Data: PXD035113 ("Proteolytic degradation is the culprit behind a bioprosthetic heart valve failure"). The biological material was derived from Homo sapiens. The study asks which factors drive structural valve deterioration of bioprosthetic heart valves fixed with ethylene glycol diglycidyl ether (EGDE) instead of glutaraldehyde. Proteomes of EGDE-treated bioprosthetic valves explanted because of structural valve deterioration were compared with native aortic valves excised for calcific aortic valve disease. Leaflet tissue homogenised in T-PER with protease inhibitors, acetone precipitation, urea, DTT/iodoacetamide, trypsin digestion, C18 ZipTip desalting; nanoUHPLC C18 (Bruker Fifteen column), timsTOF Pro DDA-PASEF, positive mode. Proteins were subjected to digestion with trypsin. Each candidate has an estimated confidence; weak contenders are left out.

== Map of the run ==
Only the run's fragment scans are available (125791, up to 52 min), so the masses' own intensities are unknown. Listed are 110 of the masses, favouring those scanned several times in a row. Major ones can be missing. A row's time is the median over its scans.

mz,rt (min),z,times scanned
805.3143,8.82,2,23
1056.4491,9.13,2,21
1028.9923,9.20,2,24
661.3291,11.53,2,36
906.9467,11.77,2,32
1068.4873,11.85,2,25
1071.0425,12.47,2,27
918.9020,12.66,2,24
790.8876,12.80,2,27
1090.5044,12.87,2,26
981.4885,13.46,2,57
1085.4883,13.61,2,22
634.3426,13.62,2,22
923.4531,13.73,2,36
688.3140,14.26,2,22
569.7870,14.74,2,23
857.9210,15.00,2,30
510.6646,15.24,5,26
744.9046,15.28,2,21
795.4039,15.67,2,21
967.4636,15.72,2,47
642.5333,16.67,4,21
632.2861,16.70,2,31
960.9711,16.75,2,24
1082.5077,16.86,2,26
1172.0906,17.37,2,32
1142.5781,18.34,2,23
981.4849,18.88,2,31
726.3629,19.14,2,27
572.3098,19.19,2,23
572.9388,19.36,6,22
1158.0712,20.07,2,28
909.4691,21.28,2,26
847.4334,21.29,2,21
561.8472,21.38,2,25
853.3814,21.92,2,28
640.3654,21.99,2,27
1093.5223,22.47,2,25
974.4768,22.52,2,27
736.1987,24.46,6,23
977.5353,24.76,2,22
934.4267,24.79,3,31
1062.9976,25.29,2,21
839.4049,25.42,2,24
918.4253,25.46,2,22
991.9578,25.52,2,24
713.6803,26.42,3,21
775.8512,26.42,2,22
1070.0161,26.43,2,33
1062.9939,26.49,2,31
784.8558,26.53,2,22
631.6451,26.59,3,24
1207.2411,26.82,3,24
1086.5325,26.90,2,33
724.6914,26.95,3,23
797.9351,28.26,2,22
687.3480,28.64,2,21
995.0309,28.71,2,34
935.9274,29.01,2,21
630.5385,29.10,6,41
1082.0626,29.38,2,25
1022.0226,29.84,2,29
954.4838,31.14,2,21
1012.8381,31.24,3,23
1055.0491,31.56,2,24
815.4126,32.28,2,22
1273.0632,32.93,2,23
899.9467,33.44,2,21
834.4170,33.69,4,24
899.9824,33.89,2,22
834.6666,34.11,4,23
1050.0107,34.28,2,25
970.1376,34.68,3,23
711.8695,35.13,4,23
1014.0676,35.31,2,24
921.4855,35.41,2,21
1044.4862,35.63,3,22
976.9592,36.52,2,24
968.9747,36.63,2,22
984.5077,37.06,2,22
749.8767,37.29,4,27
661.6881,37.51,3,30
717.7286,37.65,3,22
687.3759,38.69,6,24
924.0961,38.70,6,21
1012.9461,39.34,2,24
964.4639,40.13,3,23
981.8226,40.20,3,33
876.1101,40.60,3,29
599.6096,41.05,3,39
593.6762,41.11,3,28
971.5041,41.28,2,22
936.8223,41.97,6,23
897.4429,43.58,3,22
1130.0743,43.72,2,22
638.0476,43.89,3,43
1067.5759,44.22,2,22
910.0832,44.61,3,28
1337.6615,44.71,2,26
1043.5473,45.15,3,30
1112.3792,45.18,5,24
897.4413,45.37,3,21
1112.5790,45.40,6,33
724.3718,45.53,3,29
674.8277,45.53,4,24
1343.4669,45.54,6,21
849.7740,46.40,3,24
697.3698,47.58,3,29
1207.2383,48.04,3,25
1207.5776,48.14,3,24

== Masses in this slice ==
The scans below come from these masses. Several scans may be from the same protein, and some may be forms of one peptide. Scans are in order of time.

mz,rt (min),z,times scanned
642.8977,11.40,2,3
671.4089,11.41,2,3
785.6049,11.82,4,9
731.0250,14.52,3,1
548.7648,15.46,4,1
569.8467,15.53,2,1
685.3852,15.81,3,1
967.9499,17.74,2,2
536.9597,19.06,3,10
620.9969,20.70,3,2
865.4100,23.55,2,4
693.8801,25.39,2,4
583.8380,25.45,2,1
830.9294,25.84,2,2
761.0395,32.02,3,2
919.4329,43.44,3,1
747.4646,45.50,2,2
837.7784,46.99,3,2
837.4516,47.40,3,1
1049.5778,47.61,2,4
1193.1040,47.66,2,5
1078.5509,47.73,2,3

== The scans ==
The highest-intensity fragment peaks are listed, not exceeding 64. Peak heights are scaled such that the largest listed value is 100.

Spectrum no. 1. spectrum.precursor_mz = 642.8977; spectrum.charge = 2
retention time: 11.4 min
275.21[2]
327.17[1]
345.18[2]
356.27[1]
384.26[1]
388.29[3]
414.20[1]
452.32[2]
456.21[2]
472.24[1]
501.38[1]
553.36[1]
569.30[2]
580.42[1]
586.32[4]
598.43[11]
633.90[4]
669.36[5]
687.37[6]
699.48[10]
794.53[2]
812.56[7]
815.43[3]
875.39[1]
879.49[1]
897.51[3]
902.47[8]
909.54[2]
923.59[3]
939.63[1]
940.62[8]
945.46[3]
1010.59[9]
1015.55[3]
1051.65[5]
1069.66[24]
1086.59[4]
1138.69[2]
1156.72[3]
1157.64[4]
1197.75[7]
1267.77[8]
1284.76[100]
Top hit: SKEQLTPLIKK [99%]
Matched peaks:
275.21[2] <y2>
327.17[1] <b3-H2O>
345.18[2] <b3>
356.27[1] <?>
384.26[1] <?>
388.29[3] <y3>
414.20[1] <?>
452.32[2] <PLIK internal>
456.21[2] <b4-NH3>
472.24[1] <EQLT internal>
501.38[1] <y4>
553.36[1] <?>
569.30[2] <b5-NH3>
580.42[1] <?>
586.32[4] <b5>
598.43[11] <y5>
633.90[4] <p-H2O 2+>
669.36[5] <b6-H2O>
687.37[6] <b6>
699.48[10] <y6>
794.53[2] <y7-H2O>
812.56[7] <y7>
815.43[3] <?>
875.39[1] <?>
879.49[1] <b8-H2O>
897.51[3] <b8>
902.47[8] <?>
909.54[2] <?>
923.59[3] <y8-NH3>
939.63[1] <?>
940.62[8] <y8>
945.46[3] <?>
1010.59[9] <b9>
1015.55[3] <?>
1051.65[5] <y9-H2O>
1069.66[24] <y9>
1086.59[4] <?>
1138.69[2] <b10>
1156.72[3] <?>
1157.64[4] <?>
1197.75[7] <y10>
1267.77[8] <?>
1284.76[100] <?>
Further peaks fit a co-eluting peptide: KAAISGENAGLVR (2+, m/z 643.37): 384.26 b4 | 815.43 y8 | 902.47 y9 | 1015.55 y10 | 1086.59 y11 | 1157.64 y12

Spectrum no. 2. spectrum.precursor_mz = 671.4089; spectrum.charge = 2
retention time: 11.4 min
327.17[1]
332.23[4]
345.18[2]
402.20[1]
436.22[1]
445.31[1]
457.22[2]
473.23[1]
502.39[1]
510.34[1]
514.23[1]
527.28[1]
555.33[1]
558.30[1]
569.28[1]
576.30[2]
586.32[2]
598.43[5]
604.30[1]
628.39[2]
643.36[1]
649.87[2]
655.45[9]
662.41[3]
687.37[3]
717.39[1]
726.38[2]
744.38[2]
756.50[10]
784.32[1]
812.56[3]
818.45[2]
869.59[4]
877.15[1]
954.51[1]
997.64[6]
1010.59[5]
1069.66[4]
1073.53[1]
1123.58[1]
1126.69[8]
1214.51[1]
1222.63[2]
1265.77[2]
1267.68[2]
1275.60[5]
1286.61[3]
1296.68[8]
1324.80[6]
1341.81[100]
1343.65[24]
Against scan 1, this peptide measures about 57.02 Da heavier. The peaks in common include scan 1's b3, b5, b6 and b9. Shifted by that mass: that scan's y2 to 332.23, y3 to 445.31, y5 to 655.45, y6 to 756.50, y7 to 869.59.
Top hit: SKEQLTPLIK(cam)K [70%]; alternatively SKEQLTPLIKK(cam) [5%]
Matched peaks for the leading candidate:
327.17[1] <b3-H2O>
332.23[4] <y2>
345.18[2] <b3>
402.20[1] <?>
436.22[1] <?>
445.31[1] <y3>
457.22[2] <?>
473.23[1] <b4>
502.39[1] <?>
510.34[1] <?>
514.23[1] <?>
527.28[1] <?>
555.33[1] <y9-NH3 2+>
558.30[1] <?>
569.28[1] <b5-NH3>
576.30[2] <?>
586.32[2] <b5>
598.43[5] <?>
604.30[1] <?>
628.39[2] <?>
643.36[1] <?>
649.87[2] <?>
655.45[9] <y5>
662.41[3] <p-H2O 2+>
687.37[3] <b6>
717.39[1] <?>
726.38[2] <?>
744.38[2] <?>
756.50[10] <y6>
784.32[1] <?>
812.56[3] <?>
818.45[2] <?>
869.59[4] <y7>
877.15[1] <?>
954.51[1] <?>
997.64[6] <y8>
1010.59[5] <b9>
1069.66[4] <?>
1073.53[1] <?>
1123.58[1] <?>
1126.69[8] <y9>
1214.51[1] <?>
1222.63[2] <?>
1265.77[2] <?>
1267.68[2] <?>
1275.60[5] <?>
1286.61[3] <?>
1296.68[8] <?>
1324.80[6] <?>
1341.81[100] <p>
1343.65[24] <?>

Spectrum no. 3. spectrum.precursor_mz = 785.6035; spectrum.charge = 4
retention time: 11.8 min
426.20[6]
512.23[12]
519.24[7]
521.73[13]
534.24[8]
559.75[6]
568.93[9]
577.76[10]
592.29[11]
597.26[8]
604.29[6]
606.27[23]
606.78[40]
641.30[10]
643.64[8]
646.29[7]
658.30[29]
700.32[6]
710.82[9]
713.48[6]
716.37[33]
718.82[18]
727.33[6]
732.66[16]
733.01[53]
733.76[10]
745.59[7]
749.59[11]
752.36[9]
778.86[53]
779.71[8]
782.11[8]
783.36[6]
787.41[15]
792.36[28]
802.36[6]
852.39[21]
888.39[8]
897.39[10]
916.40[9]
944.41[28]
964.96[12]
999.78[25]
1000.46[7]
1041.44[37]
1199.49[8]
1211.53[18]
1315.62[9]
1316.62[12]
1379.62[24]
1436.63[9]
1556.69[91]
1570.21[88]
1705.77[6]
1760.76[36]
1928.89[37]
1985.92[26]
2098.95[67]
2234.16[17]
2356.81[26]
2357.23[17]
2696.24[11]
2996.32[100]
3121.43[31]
Top hit: no peptide assigned

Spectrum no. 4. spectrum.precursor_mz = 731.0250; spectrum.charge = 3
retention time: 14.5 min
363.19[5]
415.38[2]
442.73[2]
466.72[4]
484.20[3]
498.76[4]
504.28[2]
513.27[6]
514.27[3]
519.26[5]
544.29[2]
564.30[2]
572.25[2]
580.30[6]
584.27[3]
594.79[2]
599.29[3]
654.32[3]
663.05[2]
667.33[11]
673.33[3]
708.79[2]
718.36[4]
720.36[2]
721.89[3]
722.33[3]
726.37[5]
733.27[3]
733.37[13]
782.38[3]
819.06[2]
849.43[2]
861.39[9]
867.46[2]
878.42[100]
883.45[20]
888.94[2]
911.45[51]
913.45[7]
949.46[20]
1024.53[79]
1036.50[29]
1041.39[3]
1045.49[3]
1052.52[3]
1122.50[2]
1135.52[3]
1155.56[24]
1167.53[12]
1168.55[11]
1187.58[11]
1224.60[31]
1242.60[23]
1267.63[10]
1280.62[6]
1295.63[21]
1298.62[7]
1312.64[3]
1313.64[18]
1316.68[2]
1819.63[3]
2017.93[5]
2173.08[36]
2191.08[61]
Top hit: TRHTASAWLMSAPNSGPHNR [90%]
Matched peaks:
363.19[5] <b7 2+>
415.38[2] <?>
442.73[2] <?>
466.72[4] <y9-NH3 2+>
484.20[3] <?>
498.76[4] <?>
504.28[2] <?>
513.27[6] <?>
514.27[3] <?>
519.26[5] <?>
544.29[2] <?>
564.30[2] <?>
572.25[2] <?>
580.30[6] <y5>
584.27[3] <y11 2+>
594.79[2] <?>
599.29[3] <?>
654.32[3] <b6>
663.05[2] <?>
667.33[11] <y6>
673.33[3] <?>
708.79[2] <?>
718.36[4] <?>
720.36[2] <?>
721.89[3] <?>
722.33[3] <?>
726.37[5] <?>
733.27[3] <?>
733.37[13] <?>
782.38[3] <?>
819.06[2] <?>
849.43[2] <?>
861.39[9] <y8-NH3>
867.46[2] <?>
878.42[100] <y8>
883.45[20] <a8>
888.94[2] <?>
911.45[51] <b8>
913.45[7] <?>
949.46[20] <y9>
1024.53[79] <b9>
1036.50[29] <y10>
1041.39[3] <?>
1045.49[3] <?>
1052.52[3] <?>
1122.50[2] <?>
1135.52[3] <?>
1155.56[24] <b10>
1167.53[12] <y11>
1168.55[11] <?>
1187.58[11] <?>
1224.60[31] <b11-H2O>
1242.60[23] <b11>
1267.63[10] <?>
1280.62[6] <y12>
1295.63[21] <b12-H2O>
1298.62[7] <?>
1312.64[3] <?>
1313.64[18] <b12>
1316.68[2] <?>
1819.63[3] <?>
2017.93[5] <?>
2173.08[36] <?>
2191.08[61] <?>

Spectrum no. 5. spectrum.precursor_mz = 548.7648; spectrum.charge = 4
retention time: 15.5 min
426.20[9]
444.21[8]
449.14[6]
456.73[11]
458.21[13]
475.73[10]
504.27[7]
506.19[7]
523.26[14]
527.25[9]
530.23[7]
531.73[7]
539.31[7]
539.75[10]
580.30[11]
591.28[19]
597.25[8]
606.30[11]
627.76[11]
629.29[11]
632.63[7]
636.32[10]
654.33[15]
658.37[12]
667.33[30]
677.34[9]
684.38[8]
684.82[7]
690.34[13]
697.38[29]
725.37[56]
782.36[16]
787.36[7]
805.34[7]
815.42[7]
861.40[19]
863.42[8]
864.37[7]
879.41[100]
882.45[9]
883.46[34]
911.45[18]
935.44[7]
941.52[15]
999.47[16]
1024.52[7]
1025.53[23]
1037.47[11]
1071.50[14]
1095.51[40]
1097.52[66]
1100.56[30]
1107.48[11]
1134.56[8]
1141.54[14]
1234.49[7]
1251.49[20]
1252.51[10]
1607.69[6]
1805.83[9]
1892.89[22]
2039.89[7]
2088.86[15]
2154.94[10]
Compared with scan 4, this peptide measures about 0.98 Da heavier. The peaks in common include scan 4's b6, b8, b9, y5 and y6. Moved by the same mass: scan 4's y8 to 879.41, y10 to 1037.47.
Top hit: TRHTASAWLMSAPN(deam)SGPHNR [98%]
Matched peaks:
426.20[9] <?>
444.21[8] <?>
449.14[6] <?>
456.73[11] <?>
458.21[13] <?>
475.73[10] <y9 2+>
504.27[7] <?>
506.19[7] <?>
523.26[14] <?>
527.25[9] <?>
530.23[7] <?>
531.73[7] <?>
539.31[7] <?>
539.75[10] <?>
580.30[11] <y5>
591.28[19] <?>
597.25[8] <?>
606.30[11] <?>
627.76[11] <?>
629.29[11] <?>
632.63[7] <?>
636.32[10] <b6-H2O>
654.33[15] <b6>
658.37[12] <?>
667.33[30] <y6>
677.34[9] <?>
684.38[8] <?>
684.82[7] <?>
690.34[13] <?>
697.38[29] <a7>
725.37[56] <b7>
782.36[16] <y7>
787.36[7] <?>
805.34[7] <?>
815.42[7] <?>
861.40[19] <y8-H2O>
863.42[8] <?>
864.37[7] <?>
879.41[100] <y8>
882.45[9] <?>
883.46[34] <a8>
911.45[18] <b8>
935.44[7] <?>
941.52[15] <?>
999.47[16] <?>
1024.52[7] <b9>
1025.53[23] <?>
1037.47[11] <y10>
1071.50[14] <?>
1095.51[40] <?>
1097.52[66] <?>
1100.56[30] <?>
1107.48[11] <?>
1134.56[8] <?>
1141.54[14] <?>
1234.49[7] <?>
1251.49[20] <?>
1252.51[10] <?>
1607.69[6] <?>
1805.83[9] <?>
1892.89[22] <?>
2039.89[7] <?>
2088.86[15] <?>
2154.94[10] <?>

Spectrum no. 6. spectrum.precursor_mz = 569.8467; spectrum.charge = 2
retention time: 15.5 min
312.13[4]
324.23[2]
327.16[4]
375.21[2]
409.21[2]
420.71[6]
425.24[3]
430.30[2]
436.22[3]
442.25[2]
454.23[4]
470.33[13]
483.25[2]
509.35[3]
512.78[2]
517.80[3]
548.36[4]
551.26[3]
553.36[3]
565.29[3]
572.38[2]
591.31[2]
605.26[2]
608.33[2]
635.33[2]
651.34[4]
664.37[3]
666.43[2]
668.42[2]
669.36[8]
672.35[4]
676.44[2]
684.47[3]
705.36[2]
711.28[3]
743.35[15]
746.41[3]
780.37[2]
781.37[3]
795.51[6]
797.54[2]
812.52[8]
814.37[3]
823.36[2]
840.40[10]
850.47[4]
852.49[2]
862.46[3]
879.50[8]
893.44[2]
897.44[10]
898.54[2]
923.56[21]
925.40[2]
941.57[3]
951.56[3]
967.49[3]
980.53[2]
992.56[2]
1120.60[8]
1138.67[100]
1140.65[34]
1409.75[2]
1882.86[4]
Top hit: S(-h2o)KEQLTPLIK [65%]; alternatively SKE(-h2o)QLTPLIK [25%]
Matched peaks for the leading candidate:
312.13[4] <?>
324.23[2] <?>
327.16[4] <b3>
375.21[2] <?>
409.21[2] <?>
420.71[6] <?>
425.24[3] <?>
430.30[2] <?>
436.22[3] <?>
442.25[2] <?>
454.23[4] <?>
470.33[13] <y4>
483.25[2] <?>
509.35[3] <?>
512.78[2] <?>
517.80[3] <?>
548.36[4] <?>
551.26[3] <?>
553.36[3] <?>
565.29[3] <?>
572.38[2] <?>
591.31[2] <?>
605.26[2] <?>
608.33[2] <?>
635.33[2] <?>
651.34[4] <b6-H2O>
664.37[3] <?>
666.43[2] <?>
668.42[2] <?>
669.36[8] <b6>
672.35[4] <?>
676.44[2] <?>
684.47[3] <y6>
705.36[2] <?>
711.28[3] <?>
743.35[15] <?>
746.41[3] <?>
780.37[2] <?>
781.37[3] <?>
795.51[6] <y7-NH3>
797.54[2] <?>
812.52[8] <y7>
814.37[3] <?>
823.36[2] <?>
840.40[10] <?>
850.47[4] <?>
852.49[2] <?>
862.46[3] <b8-NH3>
879.50[8] <b8>
893.44[2] <?>
897.44[10] <?>
898.54[2] <?>
923.56[21] <y8-H2O>
925.40[2] <?>
941.57[3] <y8>
951.56[3] <?>
967.49[3] <?>
980.53[2] <?>
992.56[2] <b9>
1120.60[8] <?>
1138.67[100] <?>
1140.65[34] <?>
1409.75[2] <?>
1882.86[4] <?>

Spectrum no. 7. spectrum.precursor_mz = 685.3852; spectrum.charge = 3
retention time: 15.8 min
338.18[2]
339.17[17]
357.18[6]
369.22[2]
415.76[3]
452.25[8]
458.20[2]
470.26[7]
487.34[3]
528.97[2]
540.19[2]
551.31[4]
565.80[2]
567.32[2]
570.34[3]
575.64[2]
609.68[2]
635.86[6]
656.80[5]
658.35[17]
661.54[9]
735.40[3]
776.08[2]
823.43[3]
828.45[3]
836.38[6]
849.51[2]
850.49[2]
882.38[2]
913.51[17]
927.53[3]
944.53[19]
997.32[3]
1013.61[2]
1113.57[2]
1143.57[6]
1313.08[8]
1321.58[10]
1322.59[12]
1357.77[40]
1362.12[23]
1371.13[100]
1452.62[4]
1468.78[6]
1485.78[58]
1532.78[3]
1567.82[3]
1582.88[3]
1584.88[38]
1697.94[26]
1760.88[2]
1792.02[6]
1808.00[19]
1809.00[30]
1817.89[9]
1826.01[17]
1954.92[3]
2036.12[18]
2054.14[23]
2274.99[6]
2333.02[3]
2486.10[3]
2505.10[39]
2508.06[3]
Top hit: EVQLVQSGAEVKKPGESLR [90%]
Matched peaks:
338.18[2] <?>
339.17[17] <b3-H2O>
357.18[6] <b3>
369.22[2] <?>
415.76[3] <?>
452.25[8] <b4-H2O>
458.20[2] <?>
470.26[7] <b4>
487.34[3] <?>
528.97[2] <?>
540.19[2] <?>
551.31[4] <?>
565.80[2] <?>
567.32[2] <?>
570.34[3] <?>
575.64[2] <?>
609.68[2] <?>
635.86[6] <y12 2+>
656.80[5] <?>
658.35[17] <y6>
661.54[9] <?>
735.40[3] <?>
776.08[2] <?>
823.43[3] <b8-H2O>
828.45[3] <?>
836.38[6] <?>
849.51[2] <?>
850.49[2] <?>
882.38[2] <?>
913.51[17] <y17 2+>
927.53[3] <?>
944.53[19] <?>
997.32[3] <?>
1013.61[2] <y9>
1113.57[2] <?>
1143.57[6] <?>
1313.08[8] <?>
1321.58[10] <?>
1322.59[12] <?>
1357.77[40] <y13>
1362.12[23] <?>
1371.13[100] <?>
1452.62[4] <?>
1468.78[6] <y14-NH3>
1485.78[58] <y14>
1532.78[3] <?>
1567.82[3] <y15-NH3>
1582.88[3] <?>
1584.88[38] <y15>
1697.94[26] <y16>
1760.88[2] <?>
1792.02[6] <?>
1808.00[19] <y17-H2O>
1809.00[30] <y17-NH3>
1817.89[9] <?>
1826.01[17] <y17>
1954.92[3] <?>
2036.12[18] <?>
2054.14[23] <p>
2274.99[6] <?>
2333.02[3] <?>
2486.10[3] <?>
2505.10[39] <?>
2508.06[3] <?>

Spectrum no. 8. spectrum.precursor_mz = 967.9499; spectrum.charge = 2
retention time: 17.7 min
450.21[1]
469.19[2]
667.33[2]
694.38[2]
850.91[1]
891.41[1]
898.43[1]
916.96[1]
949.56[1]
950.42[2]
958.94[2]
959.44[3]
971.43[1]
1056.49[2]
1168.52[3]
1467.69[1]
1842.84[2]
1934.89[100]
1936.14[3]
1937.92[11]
Top hit: HTASAWLMSAPN(deam)SGPHNR [85%]
Matched peaks:
450.21[1] <b5-H2O>
469.19[2] <?>
667.33[2] <y6>
694.38[2] <?>
850.91[1] <?>
891.41[1] <?>
898.43[1] <b8>
916.96[1] <?>
949.56[1] <?>
950.42[2] <?>
958.94[2] <p-H2O 2+>
959.44[3] <p-NH3 2+>
971.43[1] <?>
1056.49[2] <b10>
1168.52[3] <y11>
1467.69[1] <y13>
1842.84[2] <?>
1934.89[100] <p>
1936.14[3] <?>
1937.92[11] <?>

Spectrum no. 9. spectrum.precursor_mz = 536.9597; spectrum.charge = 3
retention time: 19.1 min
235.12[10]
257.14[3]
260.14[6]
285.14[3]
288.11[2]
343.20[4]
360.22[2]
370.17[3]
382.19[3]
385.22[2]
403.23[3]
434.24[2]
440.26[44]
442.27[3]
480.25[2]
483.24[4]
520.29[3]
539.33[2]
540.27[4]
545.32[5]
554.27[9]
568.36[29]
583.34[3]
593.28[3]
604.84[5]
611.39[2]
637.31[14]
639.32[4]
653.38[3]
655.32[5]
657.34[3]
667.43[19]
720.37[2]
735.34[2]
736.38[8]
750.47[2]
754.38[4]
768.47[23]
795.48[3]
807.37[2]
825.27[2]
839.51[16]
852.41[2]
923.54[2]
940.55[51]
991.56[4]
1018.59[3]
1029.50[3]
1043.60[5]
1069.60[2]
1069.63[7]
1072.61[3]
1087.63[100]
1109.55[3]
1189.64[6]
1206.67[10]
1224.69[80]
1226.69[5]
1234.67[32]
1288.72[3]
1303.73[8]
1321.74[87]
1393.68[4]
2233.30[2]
Top hit: TWPHFTATVKPRPA [99%]
Matched peaks:
235.12[10] <PH internal>
257.14[3] <HF-CO internal>
260.14[6] <a2>
285.14[3] <HF internal>
288.11[2] <?>
343.20[4] <?>
360.22[2] <?>
370.17[3] <?>
382.19[3] <PHF internal>
385.22[2] <?>
403.23[3] <?>
434.24[2] <?>
440.26[44] <y4>
442.27[3] <?>
480.25[2] <?>
483.24[4] <PHFT internal>
520.29[3] <?>
539.33[2] <?>
540.27[4] <?>
545.32[5] <?>
554.27[9] <PHFTA internal>
568.36[29] <y5>
583.34[3] <?>
593.28[3] <?>
604.84[5] <?>
611.39[2] <?>
637.31[14] <?>
639.32[4] <?>
653.38[3] <?>
655.32[5] <PHFTAT internal>
657.34[3] <?>
667.43[19] <y6>
720.37[2] <?>
735.34[2] <?>
736.38[8] <?>
750.47[2] <y7-H2O>
754.38[4] <?>
768.47[23] <y7>
795.48[3] <?>
807.37[2] <?>
825.27[2] <?>
839.51[16] <y8>
852.41[2] <?>
923.54[2] <y9-NH3>
940.55[51] <y9>
991.56[4] <?>
1018.59[3] <?>
1029.50[3] <?>
1043.60[5] <?>
1069.60[2] <?>
1069.63[7] <y10-H2O>
1072.61[3] <?>
1087.63[100] <y10>
1109.55[3] <?>
1189.64[6] <?>
1206.67[10] <y11-H2O>
1224.69[80] <y11>
1226.69[5] <?>
1234.67[32] <?>
1288.72[3] <?>
1303.73[8] <y12-H2O>
1321.74[87] <y12>
1393.68[4] <?>
2233.30[2] <?>

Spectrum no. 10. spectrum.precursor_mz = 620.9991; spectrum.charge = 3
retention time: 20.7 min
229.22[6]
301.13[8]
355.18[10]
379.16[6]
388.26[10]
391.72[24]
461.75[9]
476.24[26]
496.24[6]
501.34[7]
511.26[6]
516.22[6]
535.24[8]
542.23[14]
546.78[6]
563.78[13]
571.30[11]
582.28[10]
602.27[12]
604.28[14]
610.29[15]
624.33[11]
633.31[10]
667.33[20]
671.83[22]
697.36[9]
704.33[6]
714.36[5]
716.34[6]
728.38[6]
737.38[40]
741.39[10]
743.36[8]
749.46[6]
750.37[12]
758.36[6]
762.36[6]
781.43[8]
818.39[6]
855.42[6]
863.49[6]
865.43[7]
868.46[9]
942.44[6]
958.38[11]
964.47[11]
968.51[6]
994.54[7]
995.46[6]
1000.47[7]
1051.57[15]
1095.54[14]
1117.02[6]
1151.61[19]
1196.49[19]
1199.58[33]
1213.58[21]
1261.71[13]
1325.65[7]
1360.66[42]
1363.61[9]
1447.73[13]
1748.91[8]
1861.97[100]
Top hit: HYGNKPIGMGGTFIIQK [99%]
Matched peaks:
229.22[6] <?>
301.13[8] <b2>
355.18[10] <?>
379.16[6] <?>
388.26[10] <y3>
391.72[24] <?>
461.75[9] <?>
476.24[26] <?>
496.24[6] <?>
501.34[7] <y4>
511.26[6] <?>
516.22[6] <?>
535.24[8] <?>
542.23[14] <?>
546.78[6] <?>
563.78[13] <?>
571.30[11] <?>
582.28[10] <b5-H2O>
602.27[12] <?>
604.28[14] <?>
610.29[15] <?>
624.33[11] <?>
633.31[10] <?>
667.33[20] <?>
671.83[22] <b13-H2O 2+>
697.36[9] <?>
704.33[6] <?>
714.36[5] <?>
716.34[6] <?>
728.38[6] <b14-H2O 2+>
737.38[40] <b14 2+>
741.39[10] <?>
743.36[8] <?>
749.46[6] <y6>
750.37[12] <?>
758.36[6] <?>
762.36[6] <?>
781.43[8] <?>
818.39[6] <?>
855.42[6] <?>
863.49[6] <y8>
865.43[7] <?>
868.46[9] <?>
942.44[6] <?>
958.38[11] <?>
964.47[11] <?>
968.51[6] <?>
994.54[7] <y9>
995.46[6] <?>
1000.47[7] <?>
1051.57[15] <y10>
1095.54[14] <?>
1117.02[6] <?>
1151.61[19] <?>
1196.49[19] <?>
1199.58[33] <?>
1213.58[21] <b12>
1261.71[13] <y12>
1325.65[7] <?>
1360.66[42] <b13>
1363.61[9] <?>
1447.73[13] <?>
1748.91[8] <?>
1861.97[100] <?>

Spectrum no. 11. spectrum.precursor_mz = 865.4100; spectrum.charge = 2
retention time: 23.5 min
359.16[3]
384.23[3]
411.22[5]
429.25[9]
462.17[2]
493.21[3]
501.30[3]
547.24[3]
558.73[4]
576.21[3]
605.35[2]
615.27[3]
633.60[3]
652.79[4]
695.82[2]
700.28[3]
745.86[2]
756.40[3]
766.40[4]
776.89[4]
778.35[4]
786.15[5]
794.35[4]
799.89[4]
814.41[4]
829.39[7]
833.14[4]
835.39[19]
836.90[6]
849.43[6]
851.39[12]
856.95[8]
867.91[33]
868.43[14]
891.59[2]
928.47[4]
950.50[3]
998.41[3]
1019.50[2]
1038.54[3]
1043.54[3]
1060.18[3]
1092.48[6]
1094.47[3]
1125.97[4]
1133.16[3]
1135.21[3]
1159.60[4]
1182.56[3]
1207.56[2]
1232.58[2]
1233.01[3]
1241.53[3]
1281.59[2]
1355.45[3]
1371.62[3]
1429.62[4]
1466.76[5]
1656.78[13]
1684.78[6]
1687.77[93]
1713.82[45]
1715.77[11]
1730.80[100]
Top hit: no peptide assigned

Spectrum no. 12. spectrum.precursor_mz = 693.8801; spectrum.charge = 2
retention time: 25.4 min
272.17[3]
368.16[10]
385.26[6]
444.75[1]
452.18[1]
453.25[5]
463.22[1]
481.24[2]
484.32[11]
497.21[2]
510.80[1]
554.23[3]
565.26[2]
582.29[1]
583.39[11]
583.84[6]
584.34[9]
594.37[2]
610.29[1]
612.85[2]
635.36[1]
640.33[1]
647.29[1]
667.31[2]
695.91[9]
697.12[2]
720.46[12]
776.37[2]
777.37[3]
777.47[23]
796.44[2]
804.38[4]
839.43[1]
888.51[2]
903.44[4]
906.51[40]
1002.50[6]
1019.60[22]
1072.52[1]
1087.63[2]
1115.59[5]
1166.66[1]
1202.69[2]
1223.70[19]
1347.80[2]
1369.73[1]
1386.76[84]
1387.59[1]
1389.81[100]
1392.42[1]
Top hit: YGFIEGHVVIPR [99%]
Matched peaks:
272.17[3] <y2>
368.16[10] <b3>
385.26[6] <y3>
444.75[1] <y8-H2O 2+>
452.18[1] <?>
453.25[5] <a4>
463.22[1] <?>
481.24[2] <b4>
484.32[11] <y4>
497.21[2] <?>
510.80[1] <?>
554.23[3] <?>
565.26[2] <?>
582.29[1] <a5>
583.39[11] <y5>
583.84[6] <y10 2+>
584.34[9] <?>
594.37[2] <?>
610.29[1] <b5>
612.85[2] <?>
635.36[1] <?>
640.33[1] <?>
647.29[1] <?>
667.31[2] <b6>
695.91[9] <?>
697.12[2] <?>
720.46[12] <y6>
776.37[2] <a7>
777.37[3] <?>
777.47[23] <y7>
796.44[2] <?>
804.38[4] <b7>
839.43[1] <?>
888.51[2] <y8-H2O>
903.44[4] <b8>
906.51[40] <y8>
1002.50[6] <b9>
1019.60[22] <y9>
1072.52[1] <?>
1087.63[2] <?>
1115.59[5] <b10>
1166.66[1] <y10>
1202.69[2] <?>
1223.70[19] <y11>
1347.80[2] <?>
1369.73[1] <?>
1386.76[84] <p>
1387.59[1] <?>
1389.81[100] <?>
1392.42[1] <?>

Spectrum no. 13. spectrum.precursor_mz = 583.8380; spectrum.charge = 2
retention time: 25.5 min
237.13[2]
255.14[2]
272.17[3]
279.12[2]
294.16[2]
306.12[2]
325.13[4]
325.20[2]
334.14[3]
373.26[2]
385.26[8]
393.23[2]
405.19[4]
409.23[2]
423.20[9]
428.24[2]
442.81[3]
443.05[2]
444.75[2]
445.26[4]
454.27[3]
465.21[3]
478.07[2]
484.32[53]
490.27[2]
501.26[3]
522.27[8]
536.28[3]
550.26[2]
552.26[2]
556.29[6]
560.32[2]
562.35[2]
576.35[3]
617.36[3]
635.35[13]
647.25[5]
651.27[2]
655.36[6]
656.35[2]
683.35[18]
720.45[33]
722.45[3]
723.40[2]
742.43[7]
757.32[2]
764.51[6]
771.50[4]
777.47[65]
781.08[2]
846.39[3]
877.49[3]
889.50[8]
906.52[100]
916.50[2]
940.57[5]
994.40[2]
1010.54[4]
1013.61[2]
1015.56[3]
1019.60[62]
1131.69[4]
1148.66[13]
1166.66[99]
Against scan 12, the neutral mass is about 220.08 Da lighter. The peaks in common include scan 12's y2, y3, y4, y6, y7, y8 and y9. Moved by the same mass: scan 12's b8 to 683.35 (b6 here).
Top hit: FIEGHVVIPR [99%]
Matched peaks:
237.13[2] <HV internal>
255.14[2] <y2-NH3>
272.17[3] <y2>
279.12[2] <?>
294.16[2] <?>
306.12[2] <?>
325.13[4] <?>
325.20[2] <?>
334.14[3] <?>
373.26[2] <?>
385.26[8] <y3>
393.23[2] <GHVV internal>
405.19[4] <?>
409.23[2] <?>
423.20[9] <EGHV internal>
428.24[2] <?>
442.81[3] <?>
443.05[2] <?>
444.75[2] <y8-H2O 2+>
445.26[4] <?>
454.27[3] <?>
465.21[3] <?>
478.07[2] <?>
484.32[53] <y4>
490.27[2] <?>
501.26[3] <?>
522.27[8] <?>
536.28[3] <?>
550.26[2] <?>
552.26[2] <?>
556.29[6] <?>
560.32[2] <?>
562.35[2] <?>
576.35[3] <?>
617.36[3] <?>
635.35[13] <?>
647.25[5] <?>
651.27[2] <?>
655.36[6] <?>
656.35[2] <?>
683.35[18] <b6>
720.45[33] <y6>
722.45[3] <?>
723.40[2] <?>
742.43[7] <?>
757.32[2] <?>
764.51[6] <?>
771.50[4] <?>
777.47[65] <y7>
781.08[2] <?>
846.39[3] <?>
877.49[3] <b8-H2O>
889.50[8] <?>
906.52[100] <y8>
916.50[2] <?>
940.57[5] <?>
994.40[2] <?>
1010.54[4] <?>
1013.61[2] <?>
1015.56[3] <?>
1019.60[62] <y9>
1131.69[4] <?>
1148.66[13] <?>
1166.66[99] <p>

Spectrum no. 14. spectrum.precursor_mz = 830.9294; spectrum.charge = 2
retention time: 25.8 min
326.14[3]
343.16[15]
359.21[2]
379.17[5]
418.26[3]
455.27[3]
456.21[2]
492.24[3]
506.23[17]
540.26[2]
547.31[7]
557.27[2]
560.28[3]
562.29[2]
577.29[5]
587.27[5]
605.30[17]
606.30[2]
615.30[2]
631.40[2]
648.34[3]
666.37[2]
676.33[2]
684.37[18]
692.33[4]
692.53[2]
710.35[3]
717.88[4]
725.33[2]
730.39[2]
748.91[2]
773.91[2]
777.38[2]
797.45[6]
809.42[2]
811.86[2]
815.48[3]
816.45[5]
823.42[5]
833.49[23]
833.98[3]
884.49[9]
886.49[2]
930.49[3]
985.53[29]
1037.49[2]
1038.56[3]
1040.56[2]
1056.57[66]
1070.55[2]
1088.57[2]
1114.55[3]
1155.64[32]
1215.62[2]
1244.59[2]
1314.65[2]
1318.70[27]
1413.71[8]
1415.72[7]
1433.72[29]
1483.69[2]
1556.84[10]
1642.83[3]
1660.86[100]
Top hit: NLDYVATSIHEAVTK [99%]
Matched peaks:
326.14[3] <b3-NH3>
343.16[15] <b3>
359.21[2] <?>
379.17[5] <?>
418.26[3] <y4>
455.27[3] <?>
456.21[2] <?>
492.24[3] <?>
506.23[17] <b4>
540.26[2] <?>
547.31[7] <y5>
557.27[2] <?>
560.28[3] <?>
562.29[2] <?>
577.29[5] <?>
587.27[5] <?>
605.30[17] <b5>
606.30[2] <?>
615.30[2] <?>
631.40[2] <?>
648.34[3] <a6>
666.37[2] <?>
676.33[2] <b6>
684.37[18] <y6>
692.33[4] <?>
692.53[2] <?>
710.35[3] <?>
717.88[4] <?>
725.33[2] <?>
730.39[2] <?>
748.91[2] <?>
773.91[2] <y14 2+>
777.38[2] <b7>
797.45[6] <y7>
809.42[2] <?>
811.86[2] <?>
815.48[3] <?>
816.45[5] <?>
823.42[5] <?>
833.49[23] <?>
833.98[3] <?>
884.49[9] <y8>
886.49[2] <?>
930.49[3] <?>
985.53[29] <y9>
1037.49[2] <?>
1038.56[3] <y10-H2O>
1040.56[2] <?>
1056.57[66] <y10>
1070.55[2] <?>
1088.57[2] <?>
1114.55[3] <b10>
1155.64[32] <y11>
1215.62[2] <?>
1244.59[2] <?>
1314.65[2] <b12>
1318.70[27] <y12>
1413.71[8] <b13>
1415.72[7] <y13-H2O>
1433.72[29] <y13>
1483.69[2] <?>
1556.84[10] <?>
1642.83[3] <?>
1660.86[100] <p>

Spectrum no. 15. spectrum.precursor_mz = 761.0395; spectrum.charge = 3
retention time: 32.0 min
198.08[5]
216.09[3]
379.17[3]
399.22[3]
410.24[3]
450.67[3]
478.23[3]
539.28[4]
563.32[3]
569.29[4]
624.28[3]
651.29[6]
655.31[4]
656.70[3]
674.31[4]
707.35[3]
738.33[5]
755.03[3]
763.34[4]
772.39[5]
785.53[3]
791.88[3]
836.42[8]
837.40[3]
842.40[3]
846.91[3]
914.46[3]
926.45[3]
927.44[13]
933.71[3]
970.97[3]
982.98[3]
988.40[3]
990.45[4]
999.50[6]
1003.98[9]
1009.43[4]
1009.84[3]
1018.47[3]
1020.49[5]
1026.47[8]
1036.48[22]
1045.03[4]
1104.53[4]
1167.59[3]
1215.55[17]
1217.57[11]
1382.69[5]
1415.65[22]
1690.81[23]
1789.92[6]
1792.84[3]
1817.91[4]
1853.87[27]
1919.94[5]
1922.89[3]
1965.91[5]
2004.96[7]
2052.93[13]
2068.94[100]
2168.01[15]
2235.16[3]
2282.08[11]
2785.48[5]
Top hit: LVSQYFQTVTDYGKDLM(ox)EK [99%]
Matched peaks:
198.08[5] <?>
216.09[3] <?>
379.17[3] <?>
399.22[3] <?>
410.24[3] <b4-H2O>
450.67[3] <?>
478.23[3] <VSQY internal>
539.28[4] <?>
563.32[3] <?>
569.29[4] <?>
624.28[3] <?>
651.29[6] <y5>
655.31[4] <?>
656.70[3] <?>
674.31[4] <?>
707.35[3] <?>
738.33[5] <?>
755.03[3] <p-H2O 3+>
763.34[4] <?>
772.39[5] <?>
785.53[3] <?>
791.88[3] <?>
836.42[8] <y7>
837.40[3] <y14-NH3 2+>
842.40[3] <?>
846.91[3] <?>
914.46[3] <?>
926.45[3] <?>
927.44[13] <y15 2+>
933.71[3] <?>
970.97[3] <?>
982.98[3] <?>
988.40[3] <?>
990.45[4] <?>
999.50[6] <y8>
1003.98[9] <?>
1009.43[4] <?>
1009.84[3] <?>
1018.47[3] <?>
1020.49[5] <?>
1026.47[8] <y17-NH3 2+>
1036.48[22] <?>
1045.03[4] <?>
1104.53[4] <?>
1167.59[3] <b10>
1215.55[17] <y10>
1217.57[11] <?>
1382.69[5] <?>
1415.65[22] <y12>
1690.81[23] <y14>
1789.92[6] <?>
1792.84[3] <?>
1817.91[4] <?>
1853.87[27] <y15>
1919.94[5] <?>
1922.89[3] <?>
1965.91[5] <?>
2004.96[7] <y17-CH4SO>
2052.93[13] <?>
2068.94[100] <y17>
2168.01[15] <y18>
2235.16[3] <?>
2282.08[11] <?>
2785.48[5] <?>

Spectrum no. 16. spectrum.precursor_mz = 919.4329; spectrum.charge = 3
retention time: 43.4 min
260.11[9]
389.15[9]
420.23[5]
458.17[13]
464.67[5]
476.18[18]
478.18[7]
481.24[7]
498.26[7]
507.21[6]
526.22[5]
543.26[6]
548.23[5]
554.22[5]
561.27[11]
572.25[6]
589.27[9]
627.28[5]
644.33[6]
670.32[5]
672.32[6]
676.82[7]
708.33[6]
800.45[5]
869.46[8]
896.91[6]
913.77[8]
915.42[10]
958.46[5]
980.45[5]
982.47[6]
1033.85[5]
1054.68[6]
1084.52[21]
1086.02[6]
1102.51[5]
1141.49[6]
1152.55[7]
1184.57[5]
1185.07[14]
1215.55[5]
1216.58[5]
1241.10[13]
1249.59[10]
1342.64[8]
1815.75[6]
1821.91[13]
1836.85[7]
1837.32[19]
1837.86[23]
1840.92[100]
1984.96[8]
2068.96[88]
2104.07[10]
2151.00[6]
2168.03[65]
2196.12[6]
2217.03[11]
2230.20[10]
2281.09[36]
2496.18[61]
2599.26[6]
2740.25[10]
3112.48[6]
Relative to scan 15, the neutral mass is about 475.18 Da heavier. The peaks in common include scan 15's y10, y17 and y18.
Top hit: C(cam)VESLVSQYFQTVTDYGKDLM(ox)EK [90%]
Matched peaks:
260.11[9] <b2>
389.15[9] <b3>
420.23[5] <?>
458.17[13] <b4-H2O>
464.67[5] <?>
476.18[18] <b4>
478.18[7] <?>
481.24[7] <?>
498.26[7] <?>
507.21[6] <?>
526.22[5] <?>
543.26[6] <?>
548.23[5] <?>
554.22[5] <?>
561.27[11] <a5>
572.25[6] <?>
589.27[9] <b5>
627.28[5] <?>
644.33[6] <?>
670.32[5] <b6-H2O>
672.32[6] <?>
676.82[7] <?>
708.33[6] <?>
800.45[5] <?>
869.46[8] <?>
896.91[6] <?>
913.77[8] <p-NH3 3+>
915.42[10] <?>
958.46[5] <?>
980.45[5] <?>
982.47[6] <y8-NH3>
1033.85[5] <?>
1054.68[6] <?>
1084.52[21] <y18 2+>
1086.02[6] <?>
1102.51[5] <b19-NH3 2+>
1141.49[6] <?>
1152.55[7] <?>
1184.57[5] <y20 2+>
1185.07[14] <y20 2+ isotope>
1215.55[5] <y10>
1216.58[5] <?>
1241.10[13] <?>
1249.59[10] <?>
1342.64[8] <?>
1815.75[6] <?>
1821.91[13] <?>
1836.85[7] <y15-NH3>
1837.32[19] <?>
1837.86[23] <?>
1840.92[100] <?>
1984.96[8] <?>
2068.96[88] <y17>
2104.07[10] <?>
2151.00[6] <y18-NH3>
2168.03[65] <y18>
2196.12[6] <?>
2217.03[11] <?>
2230.20[10] <?>
2281.09[36] <y19>
2496.18[61] <?>
2599.26[6] <?>
2740.25[10] <?>
3112.48[6] <?>

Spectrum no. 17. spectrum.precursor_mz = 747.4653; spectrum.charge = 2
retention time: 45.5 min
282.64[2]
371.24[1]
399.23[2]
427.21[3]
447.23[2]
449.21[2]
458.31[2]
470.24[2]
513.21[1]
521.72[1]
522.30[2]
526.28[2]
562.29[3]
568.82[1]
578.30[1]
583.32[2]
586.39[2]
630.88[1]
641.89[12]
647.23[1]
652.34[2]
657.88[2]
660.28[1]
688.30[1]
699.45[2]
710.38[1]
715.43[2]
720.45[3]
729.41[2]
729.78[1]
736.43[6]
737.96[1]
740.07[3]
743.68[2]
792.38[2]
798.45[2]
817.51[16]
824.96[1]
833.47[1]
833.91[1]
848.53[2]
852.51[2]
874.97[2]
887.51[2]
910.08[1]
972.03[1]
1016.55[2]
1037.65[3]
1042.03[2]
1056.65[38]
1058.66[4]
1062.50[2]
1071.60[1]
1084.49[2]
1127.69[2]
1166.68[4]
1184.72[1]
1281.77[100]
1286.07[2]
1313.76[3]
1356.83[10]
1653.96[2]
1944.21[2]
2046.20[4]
Top hit: VLPQGLKVKQVER [80%]
Matched peaks:
282.64[2] <?>
371.24[1] <?>
399.23[2] <?>
427.21[3] <?>
447.23[2] <?>
449.21[2] <?>
458.31[2] <?>
470.24[2] <?>
513.21[1] <?>
521.72[1] <?>
522.30[2] <?>
526.28[2] <?>
562.29[3] <?>
568.82[1] <?>
578.30[1] <?>
583.32[2] <?>
586.39[2] <?>
630.88[1] <?>
641.89[12] <?>
647.23[1] <?>
652.34[2] <?>
657.88[2] <?>
660.28[1] <?>
688.30[1] <?>
699.45[2] <?>
710.38[1] <?>
715.43[2] <?>
720.45[3] <?>
729.41[2] <?>
729.78[1] <?>
736.43[6] <?>
737.96[1] <?>
740.07[3] <?>
743.68[2] <?>
792.38[2] <?>
798.45[2] <?>
817.51[16] <?>
824.96[1] <?>
833.47[1] <?>
833.91[1] <?>
848.53[2] <?>
852.51[2] <?>
874.97[2] <?>
887.51[2] <?>
910.08[1] <?>
972.03[1] <?>
1016.55[2] <?>
1037.65[3] <?>
1042.03[2] <?>
1056.65[38] <y9>
1058.66[4] <?>
1062.50[2] <?>
1071.60[1] <?>
1084.49[2] <?>
1127.69[2] <?>
1166.68[4] <y10-H2O>
1184.72[1] <y10>
1281.77[100] <y11>
1286.07[2] <?>
1313.76[3] <?>
1356.83[10] <?>
1653.96[2] <?>
1944.21[2] <?>
2046.20[4] <?>
Further peaks fit a co-eluting peptide: VPSYTLILPSLELPVLHVPR (3+, m/z 748.44): 371.24 y3 | 720.45 y6 | 817.51 y7 | 1071.60 b10

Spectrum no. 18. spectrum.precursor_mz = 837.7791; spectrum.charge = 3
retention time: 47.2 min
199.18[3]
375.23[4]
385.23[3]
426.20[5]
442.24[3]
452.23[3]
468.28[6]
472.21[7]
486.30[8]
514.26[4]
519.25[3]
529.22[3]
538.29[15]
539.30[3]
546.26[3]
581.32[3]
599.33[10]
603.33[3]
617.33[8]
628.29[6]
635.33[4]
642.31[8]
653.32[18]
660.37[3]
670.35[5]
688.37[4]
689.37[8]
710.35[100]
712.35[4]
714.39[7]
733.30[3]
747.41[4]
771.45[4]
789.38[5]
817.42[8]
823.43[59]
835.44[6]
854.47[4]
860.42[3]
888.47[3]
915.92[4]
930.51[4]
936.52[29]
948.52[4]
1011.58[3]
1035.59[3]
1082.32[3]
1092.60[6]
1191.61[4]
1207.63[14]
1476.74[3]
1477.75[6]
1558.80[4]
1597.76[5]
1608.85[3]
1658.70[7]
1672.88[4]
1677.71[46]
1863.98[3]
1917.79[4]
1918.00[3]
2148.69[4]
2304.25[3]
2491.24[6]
Top hit: ASLLTMAFLN(deam)GALDGVILGDYLSR [95%]
Matched peaks:
199.18[3] <?>
375.23[4] <?>
385.23[3] <?>
426.20[5] <?>
442.24[3] <?>
452.23[3] <?>
468.28[6] <b5-H2O>
472.21[7] <?>
486.30[8] <b5>
514.26[4] <?>
519.25[3] <?>
529.22[3] <?>
538.29[15] <y10-NH3 2+>
539.30[3] <?>
546.26[3] <?>
581.32[3] <?>
599.33[10] <b6-H2O>
603.33[3] <?>
617.33[8] <b6>
628.29[6] <?>
635.33[4] <?>
642.31[8] <?>
653.32[18] <y5>
660.37[3] <?>
670.35[5] <?>
688.37[4] <b7>
689.37[8] <?>
710.35[100] <y6>
712.35[4] <?>
714.39[7] <?>
733.30[3] <?>
747.41[4] <?>
771.45[4] <?>
789.38[5] <?>
817.42[8] <b8-H2O>
823.43[59] <y7>
835.44[6] <b8>
854.47[4] <?>
860.42[3] <?>
888.47[3] <?>
915.92[4] <?>
930.51[4] <b9-H2O>
936.52[29] <y8>
948.52[4] <b9>
1011.58[3] <?>
1035.59[3] <y9>
1082.32[3] <?>
1092.60[6] <y10>
1191.61[4] <b12>
1207.63[14] <y11>
1476.74[3] <b15>
1477.75[6] <?>
1558.80[4] <b16-NH3>
1597.76[5] <?>
1608.85[3] <?>
1658.70[7] <?>
1672.88[4] <?>
1677.71[46] <?>
1863.98[3] <?>
1917.79[4] <?>
1918.00[3] <?>
2148.69[4] <?>
2304.25[3] <?>
2491.24[6] <?>

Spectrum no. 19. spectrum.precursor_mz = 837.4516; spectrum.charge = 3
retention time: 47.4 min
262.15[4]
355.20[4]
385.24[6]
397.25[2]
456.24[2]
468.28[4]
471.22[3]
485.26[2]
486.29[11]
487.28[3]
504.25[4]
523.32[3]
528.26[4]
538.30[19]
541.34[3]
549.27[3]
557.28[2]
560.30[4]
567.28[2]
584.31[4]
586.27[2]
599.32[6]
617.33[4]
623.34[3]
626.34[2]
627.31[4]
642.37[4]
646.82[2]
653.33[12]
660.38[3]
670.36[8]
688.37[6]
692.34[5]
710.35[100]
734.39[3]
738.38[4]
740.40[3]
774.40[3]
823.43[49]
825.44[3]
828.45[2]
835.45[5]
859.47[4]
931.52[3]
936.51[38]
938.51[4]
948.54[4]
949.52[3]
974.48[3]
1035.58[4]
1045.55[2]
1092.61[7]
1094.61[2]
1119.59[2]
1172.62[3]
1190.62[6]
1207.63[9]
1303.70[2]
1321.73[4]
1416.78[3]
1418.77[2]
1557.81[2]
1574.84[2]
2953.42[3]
Compared with scan 18, the neutral mass is about 0.98 Da lighter. The peaks in common include scan 18's b8, y5, y6, y7, y8, y9, y10 and y11. Shifted by that mass: that scan's b12 to 1190.62.
Top hit: ASLLTMAFLNGALDGVILGDYLSR [99%]
Matched peaks:
262.15[4] <y2>
355.20[4] <?>
385.24[6] <?>
397.25[2] <?>
456.24[2] <?>
468.28[4] <b5-H2O>
471.22[3] <?>
485.26[2] <?>
486.29[11] <b5>
487.28[3] <?>
504.25[4] <?>
523.32[3] <?>
528.26[4] <?>
538.30[19] <y4>
541.34[3] <?>
549.27[3] <?>
557.28[2] <?>
560.30[4] <?>
567.28[2] <?>
584.31[4] <?>
586.27[2] <?>
599.32[6] <b6-H2O>
617.33[4] <b6>
623.34[3] <?>
626.34[2] <?>
627.31[4] <?>
642.37[4] <?>
646.82[2] <?>
653.33[12] <y5>
660.38[3] <a7>
670.36[8] <b7-H2O>
688.37[6] <b7>
692.34[5] <y6-H2O>
710.35[100] <y6>
734.39[3] <?>
738.38[4] <?>
740.40[3] <?>
774.40[3] <?>
823.43[49] <y7>
825.44[3] <?>
828.45[2] <?>
835.45[5] <b8>
859.47[4] <?>
931.52[3] <?>
936.51[38] <y8>
938.51[4] <y18-H2O 2+>
948.54[4] <?>
949.52[3] <?>
974.48[3] <?>
1035.58[4] <y9>
1045.55[2] <b10-NH3>
1092.61[7] <y10>
1094.61[2] <?>
1119.59[2] <b11>
1172.62[3] <b12-H2O>
1190.62[6] <b12>
1207.63[9] <y11>
1303.70[2] <b13>
1321.73[4] <?>
1416.78[3] <?>
1418.77[2] <?>
1557.81[2] <b16-NH3>
1574.84[2] <b16>
2953.42[3] <?>

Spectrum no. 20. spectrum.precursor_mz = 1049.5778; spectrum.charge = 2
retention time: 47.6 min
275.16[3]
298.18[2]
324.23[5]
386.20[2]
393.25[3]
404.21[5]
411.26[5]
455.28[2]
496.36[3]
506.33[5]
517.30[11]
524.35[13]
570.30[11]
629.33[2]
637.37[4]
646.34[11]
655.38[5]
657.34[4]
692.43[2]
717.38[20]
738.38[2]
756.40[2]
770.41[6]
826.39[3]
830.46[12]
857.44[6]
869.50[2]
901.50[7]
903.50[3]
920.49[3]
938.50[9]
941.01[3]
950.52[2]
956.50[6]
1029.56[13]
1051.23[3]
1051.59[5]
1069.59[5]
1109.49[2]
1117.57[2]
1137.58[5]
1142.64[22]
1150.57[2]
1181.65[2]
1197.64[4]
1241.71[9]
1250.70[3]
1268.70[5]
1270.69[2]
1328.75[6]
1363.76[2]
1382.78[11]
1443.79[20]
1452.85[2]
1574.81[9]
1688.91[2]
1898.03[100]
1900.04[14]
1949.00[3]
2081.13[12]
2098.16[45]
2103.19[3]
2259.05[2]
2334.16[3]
Top hit: SLPLLMDSVIQALAELEQK [99%]
Matched peaks:
275.16[3] <?>
298.18[2] <b3>
324.23[5] <?>
386.20[2] <y3-H2O>
393.25[3] <b4-H2O>
404.21[5] <y3>
411.26[5] <b4>
455.28[2] <?>
496.36[3] <?>
506.33[5] <b5-H2O>
517.30[11] <y4>
524.35[13] <b5>
570.30[11] <PLLMD internal>
629.33[2] <?>
637.37[4] <b6-H2O>
646.34[11] <y5>
655.38[5] <b6>
657.34[4] <?>
692.43[2] <?>
717.38[20] <y6>
738.38[2] <?>
756.40[2] <?>
770.41[6] <b7>
826.39[3] <?>
830.46[12] <y7>
857.44[6] <b8>
869.50[2] <?>
901.50[7] <y8>
903.50[3] <?>
920.49[3] <?>
938.50[9] <b9-H2O>
941.01[3] <y17-NH3 2+>
950.52[2] <?>
956.50[6] <b9>
1029.56[13] <y9>
1051.23[3] <?>
1051.59[5] <b10-H2O>
1069.59[5] <b10>
1109.49[2] <?>
1117.57[2] <?>
1137.58[5] <?>
1142.64[22] <y10>
1150.57[2] <?>
1181.65[2] <?>
1197.64[4] <b11>
1241.71[9] <y11>
1250.70[3] <b12-H2O>
1268.70[5] <b12>
1270.69[2] <?>
1328.75[6] <y12>
1363.76[2] <b13-H2O>
1382.78[11] <?>
1443.79[20] <y13>
1452.85[2] <?>
1574.81[9] <y14>
1688.91[2] <?>
1898.03[100] <y17>
1900.04[14] <?>
1949.00[3] <?>
2081.13[12] <?>
2098.16[45] <p>
2103.19[3] <?>
2259.05[2] <?>
2334.16[3] <?>

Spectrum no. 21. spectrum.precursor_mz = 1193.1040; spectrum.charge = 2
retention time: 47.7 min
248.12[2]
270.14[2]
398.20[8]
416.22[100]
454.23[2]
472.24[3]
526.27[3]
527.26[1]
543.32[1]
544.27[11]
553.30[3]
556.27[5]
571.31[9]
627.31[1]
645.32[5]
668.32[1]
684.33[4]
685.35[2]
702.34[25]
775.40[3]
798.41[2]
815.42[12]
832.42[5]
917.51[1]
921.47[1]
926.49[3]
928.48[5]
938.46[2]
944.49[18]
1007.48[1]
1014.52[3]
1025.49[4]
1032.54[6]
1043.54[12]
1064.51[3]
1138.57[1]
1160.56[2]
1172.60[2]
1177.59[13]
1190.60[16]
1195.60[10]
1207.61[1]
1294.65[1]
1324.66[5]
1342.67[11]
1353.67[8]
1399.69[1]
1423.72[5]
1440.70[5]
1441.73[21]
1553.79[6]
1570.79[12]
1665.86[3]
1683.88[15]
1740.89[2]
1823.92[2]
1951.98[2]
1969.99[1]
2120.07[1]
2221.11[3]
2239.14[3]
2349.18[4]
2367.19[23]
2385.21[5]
Top hit: AGTELVNFLSYFVELGTQPATQ [99%]
Matched peaks:
248.12[2] <y2>
270.14[2] <PAT internal>
398.20[8] <y4-H2O>
416.22[100] <y4>
454.23[2] <b5-H2O>
472.24[3] <b5>
526.27[3] <y5-H2O>
527.26[1] <?>
543.32[1] <a6>
544.27[11] <y5>
553.30[3] <b6-H2O>
556.27[5] <?>
571.31[9] <b6>
627.31[1] <y6-H2O>
645.32[5] <y6>
668.32[1] <b7-NH3>
684.33[4] <y7-H2O>
685.35[2] <b7>
702.34[25] <y7>
775.40[3] <?>
798.41[2] <y8-NH3>
815.42[12] <y8>
832.42[5] <b8>
917.51[1] <?>
921.47[1] <?>
926.49[3] <?>
928.48[5] <b9-NH3>
938.46[2] <?>
944.49[18] <?>
1007.48[1] <?>
1014.52[3] <b10-H2O>
1025.49[4] <?>
1032.54[6] <b10>
1043.54[12] <y10>
1064.51[3] <?>
1138.57[1] <?>
1160.56[2] <?>
1172.60[2] <y11-H2O>
1177.59[13] <b11-H2O>
1190.60[16] <y11>
1195.60[10] <b11>
1207.61[1] <?>
1294.65[1] <?>
1324.66[5] <b12-H2O>
1342.67[11] <b12>
1353.67[8] <y12>
1399.69[1] <?>
1423.72[5] <b13-H2O>
1440.70[5] <y13>
1441.73[21] <b13>
1553.79[6] <y14>
1570.79[12] <b14>
1665.86[3] <b15-H2O>
1683.88[15] <b15>
1740.89[2] <b16>
1823.92[2] <b17-H2O>
1951.98[2] <b18-H2O>
1969.99[1] <b18>
2120.07[1] <b20-H2O>
2221.11[3] <b21-H2O>
2239.14[3] <b21>
2349.18[4] <?>
2367.19[23] <?>
2385.21[5] <p>

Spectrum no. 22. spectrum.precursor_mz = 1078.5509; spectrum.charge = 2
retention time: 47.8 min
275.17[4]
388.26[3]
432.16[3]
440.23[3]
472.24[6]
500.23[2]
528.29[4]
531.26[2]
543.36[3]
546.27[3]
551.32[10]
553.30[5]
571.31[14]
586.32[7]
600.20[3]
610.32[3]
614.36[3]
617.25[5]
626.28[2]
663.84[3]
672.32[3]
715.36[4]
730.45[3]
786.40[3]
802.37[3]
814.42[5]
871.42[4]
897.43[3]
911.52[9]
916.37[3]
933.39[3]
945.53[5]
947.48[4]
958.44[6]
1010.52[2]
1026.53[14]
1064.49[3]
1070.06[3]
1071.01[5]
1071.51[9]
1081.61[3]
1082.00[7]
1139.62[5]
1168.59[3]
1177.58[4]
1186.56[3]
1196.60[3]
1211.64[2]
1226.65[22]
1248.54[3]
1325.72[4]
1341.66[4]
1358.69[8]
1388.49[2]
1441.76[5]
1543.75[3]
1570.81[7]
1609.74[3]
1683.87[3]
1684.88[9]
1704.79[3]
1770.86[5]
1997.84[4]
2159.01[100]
Against scan 21, this peptide measures about 229.11 Da lighter. Recurring here: scan 21's b5, b6, b14 and b15. Moved by the same mass: scan 21's y8 to 586.32 (y6 here), y10 to 814.42 (y8 here).
Top hit: AGTELVNFLSYFVELGTQPA [70%]
Matched peaks:
275.17[4] <?>
388.26[3] <?>
432.16[3] <?>
440.23[3] <?>
472.24[6] <b5>
500.23[2] <?>
528.29[4] <?>
531.26[2] <?>
543.36[3] <?>
546.27[3] <?>
551.32[10] <?>
553.30[5] <b6-H2O>
571.31[14] <b6>
586.32[7] <y6>
600.20[3] <?>
610.32[3] <?>
614.36[3] <?>
617.25[5] <?>
626.28[2] <?>
663.84[3] <?>
672.32[3] <?>
715.36[4] <y7>
730.45[3] <?>
786.40[3] <?>
802.37[3] <?>
814.42[5] <y8>
871.42[4] <?>
897.43[3] <?>
911.52[9] <?>
916.37[3] <?>
933.39[3] <?>
945.53[5] <?>
947.48[4] <?>
958.44[6] <?>
1010.52[2] <?>
1026.53[14] <?>
1064.49[3] <?>
1070.06[3] <p-NH3 2+>
1071.01[5] <?>
1071.51[9] <?>
1081.61[3] <?>
1082.00[7] <?>
1139.62[5] <?>
1168.59[3] <?>
1177.58[4] <b11-H2O>
1186.56[3] <?>
1196.60[3] <?>
1211.64[2] <?>
1226.65[22] <?>
1248.54[3] <?>
1325.72[4] <?>
1341.66[4] <?>
1358.69[8] <?>
1388.49[2] <?>
1441.76[5] <b13>
1543.75[3] <?>
1570.81[7] <b14>
1609.74[3] <?>
1683.87[3] <b15>
1684.88[9] <y15>
1704.79[3] <?>
1770.86[5] <?>
1997.84[4] <?>
2159.01[100] <?>

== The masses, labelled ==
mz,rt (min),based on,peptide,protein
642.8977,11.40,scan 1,SKEQLTPLIKK,APOA2
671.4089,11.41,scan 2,SKEQLTPLIK(cam)K (uncertain),"APOA2, if the peptide is right"
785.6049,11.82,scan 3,unknown,-
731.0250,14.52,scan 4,TRHTASAWLMSAPNSGPHNR,PGLYRP2
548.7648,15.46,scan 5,TRHTASAWLMSAPN(deam)SGPHNR,PGLYRP2
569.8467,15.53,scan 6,S(-h2o)KEQLTPLIK (site uncertain),APOA2
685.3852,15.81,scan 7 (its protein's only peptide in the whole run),EVQLVQSGAEVKKPGESLR,IGHV5-10-1 (rests on one peptide)
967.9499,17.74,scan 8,HTASAWLMSAPN(deam)SGPHNR,PGLYRP2
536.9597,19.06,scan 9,TWPHFTATVKPRPA,PGLYRP2
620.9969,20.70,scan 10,HYGNKPIGMGGTFIIQK,C11orf54
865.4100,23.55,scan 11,unknown,-
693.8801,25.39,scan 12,YGFIEGHVVIPR,CD44
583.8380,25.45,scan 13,FIEGHVVIPR,CD44
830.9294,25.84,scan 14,NLDYVATSIHEAVTK,GOT1
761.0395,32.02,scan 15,LVSQYFQTVTDYGKDLM(ox)EK,APOA2
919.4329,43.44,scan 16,C(cam)VESLVSQYFQTVTDYGKDLM(ox)EK,APOA2
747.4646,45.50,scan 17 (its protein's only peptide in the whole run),VLPQGLKVKQVER (uncertain),"FGFRL1, if the peptide is right (rests on one peptide)"
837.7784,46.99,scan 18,ASLLTMAFLN(deam)GALDGVILGDYLSR,PGLYRP2
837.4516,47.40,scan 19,ASLLTMAFLNGALDGVILGDYLSR,PGLYRP2
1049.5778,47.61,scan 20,SLPLLMDSVIQALAELEQK,PGLYRP2
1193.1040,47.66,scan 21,AGTELVNFLSYFVELGTQPATQ,APOA2
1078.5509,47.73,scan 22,AGTELVNFLSYFVELGTQPA (uncertain),"APOA2, if the peptide is right"

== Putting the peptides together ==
- Scans 1, 6, 15, 16 and 21: 5 peptides of Apolipoprotein A-II (APOA2, P02652). These scans cover residues 29-51 and 68-100 of its 100 residues. Scans 2 and 22 may belong here too.
- Scans 4, 5, 8, 9, 18, 19 and 20: 5 peptides of N-acetylmuramoyl-L-alanine amidase (PGLYRP2, Q96PD5). These scans cover residues 22-40, 46-65, 265-288 and 541-554 of its 576 residues.
- Scans 12 and 13: 2 peptides of CD44 antigen (CD44, P16070). These scans cover residues 79-90 of its 742 residues.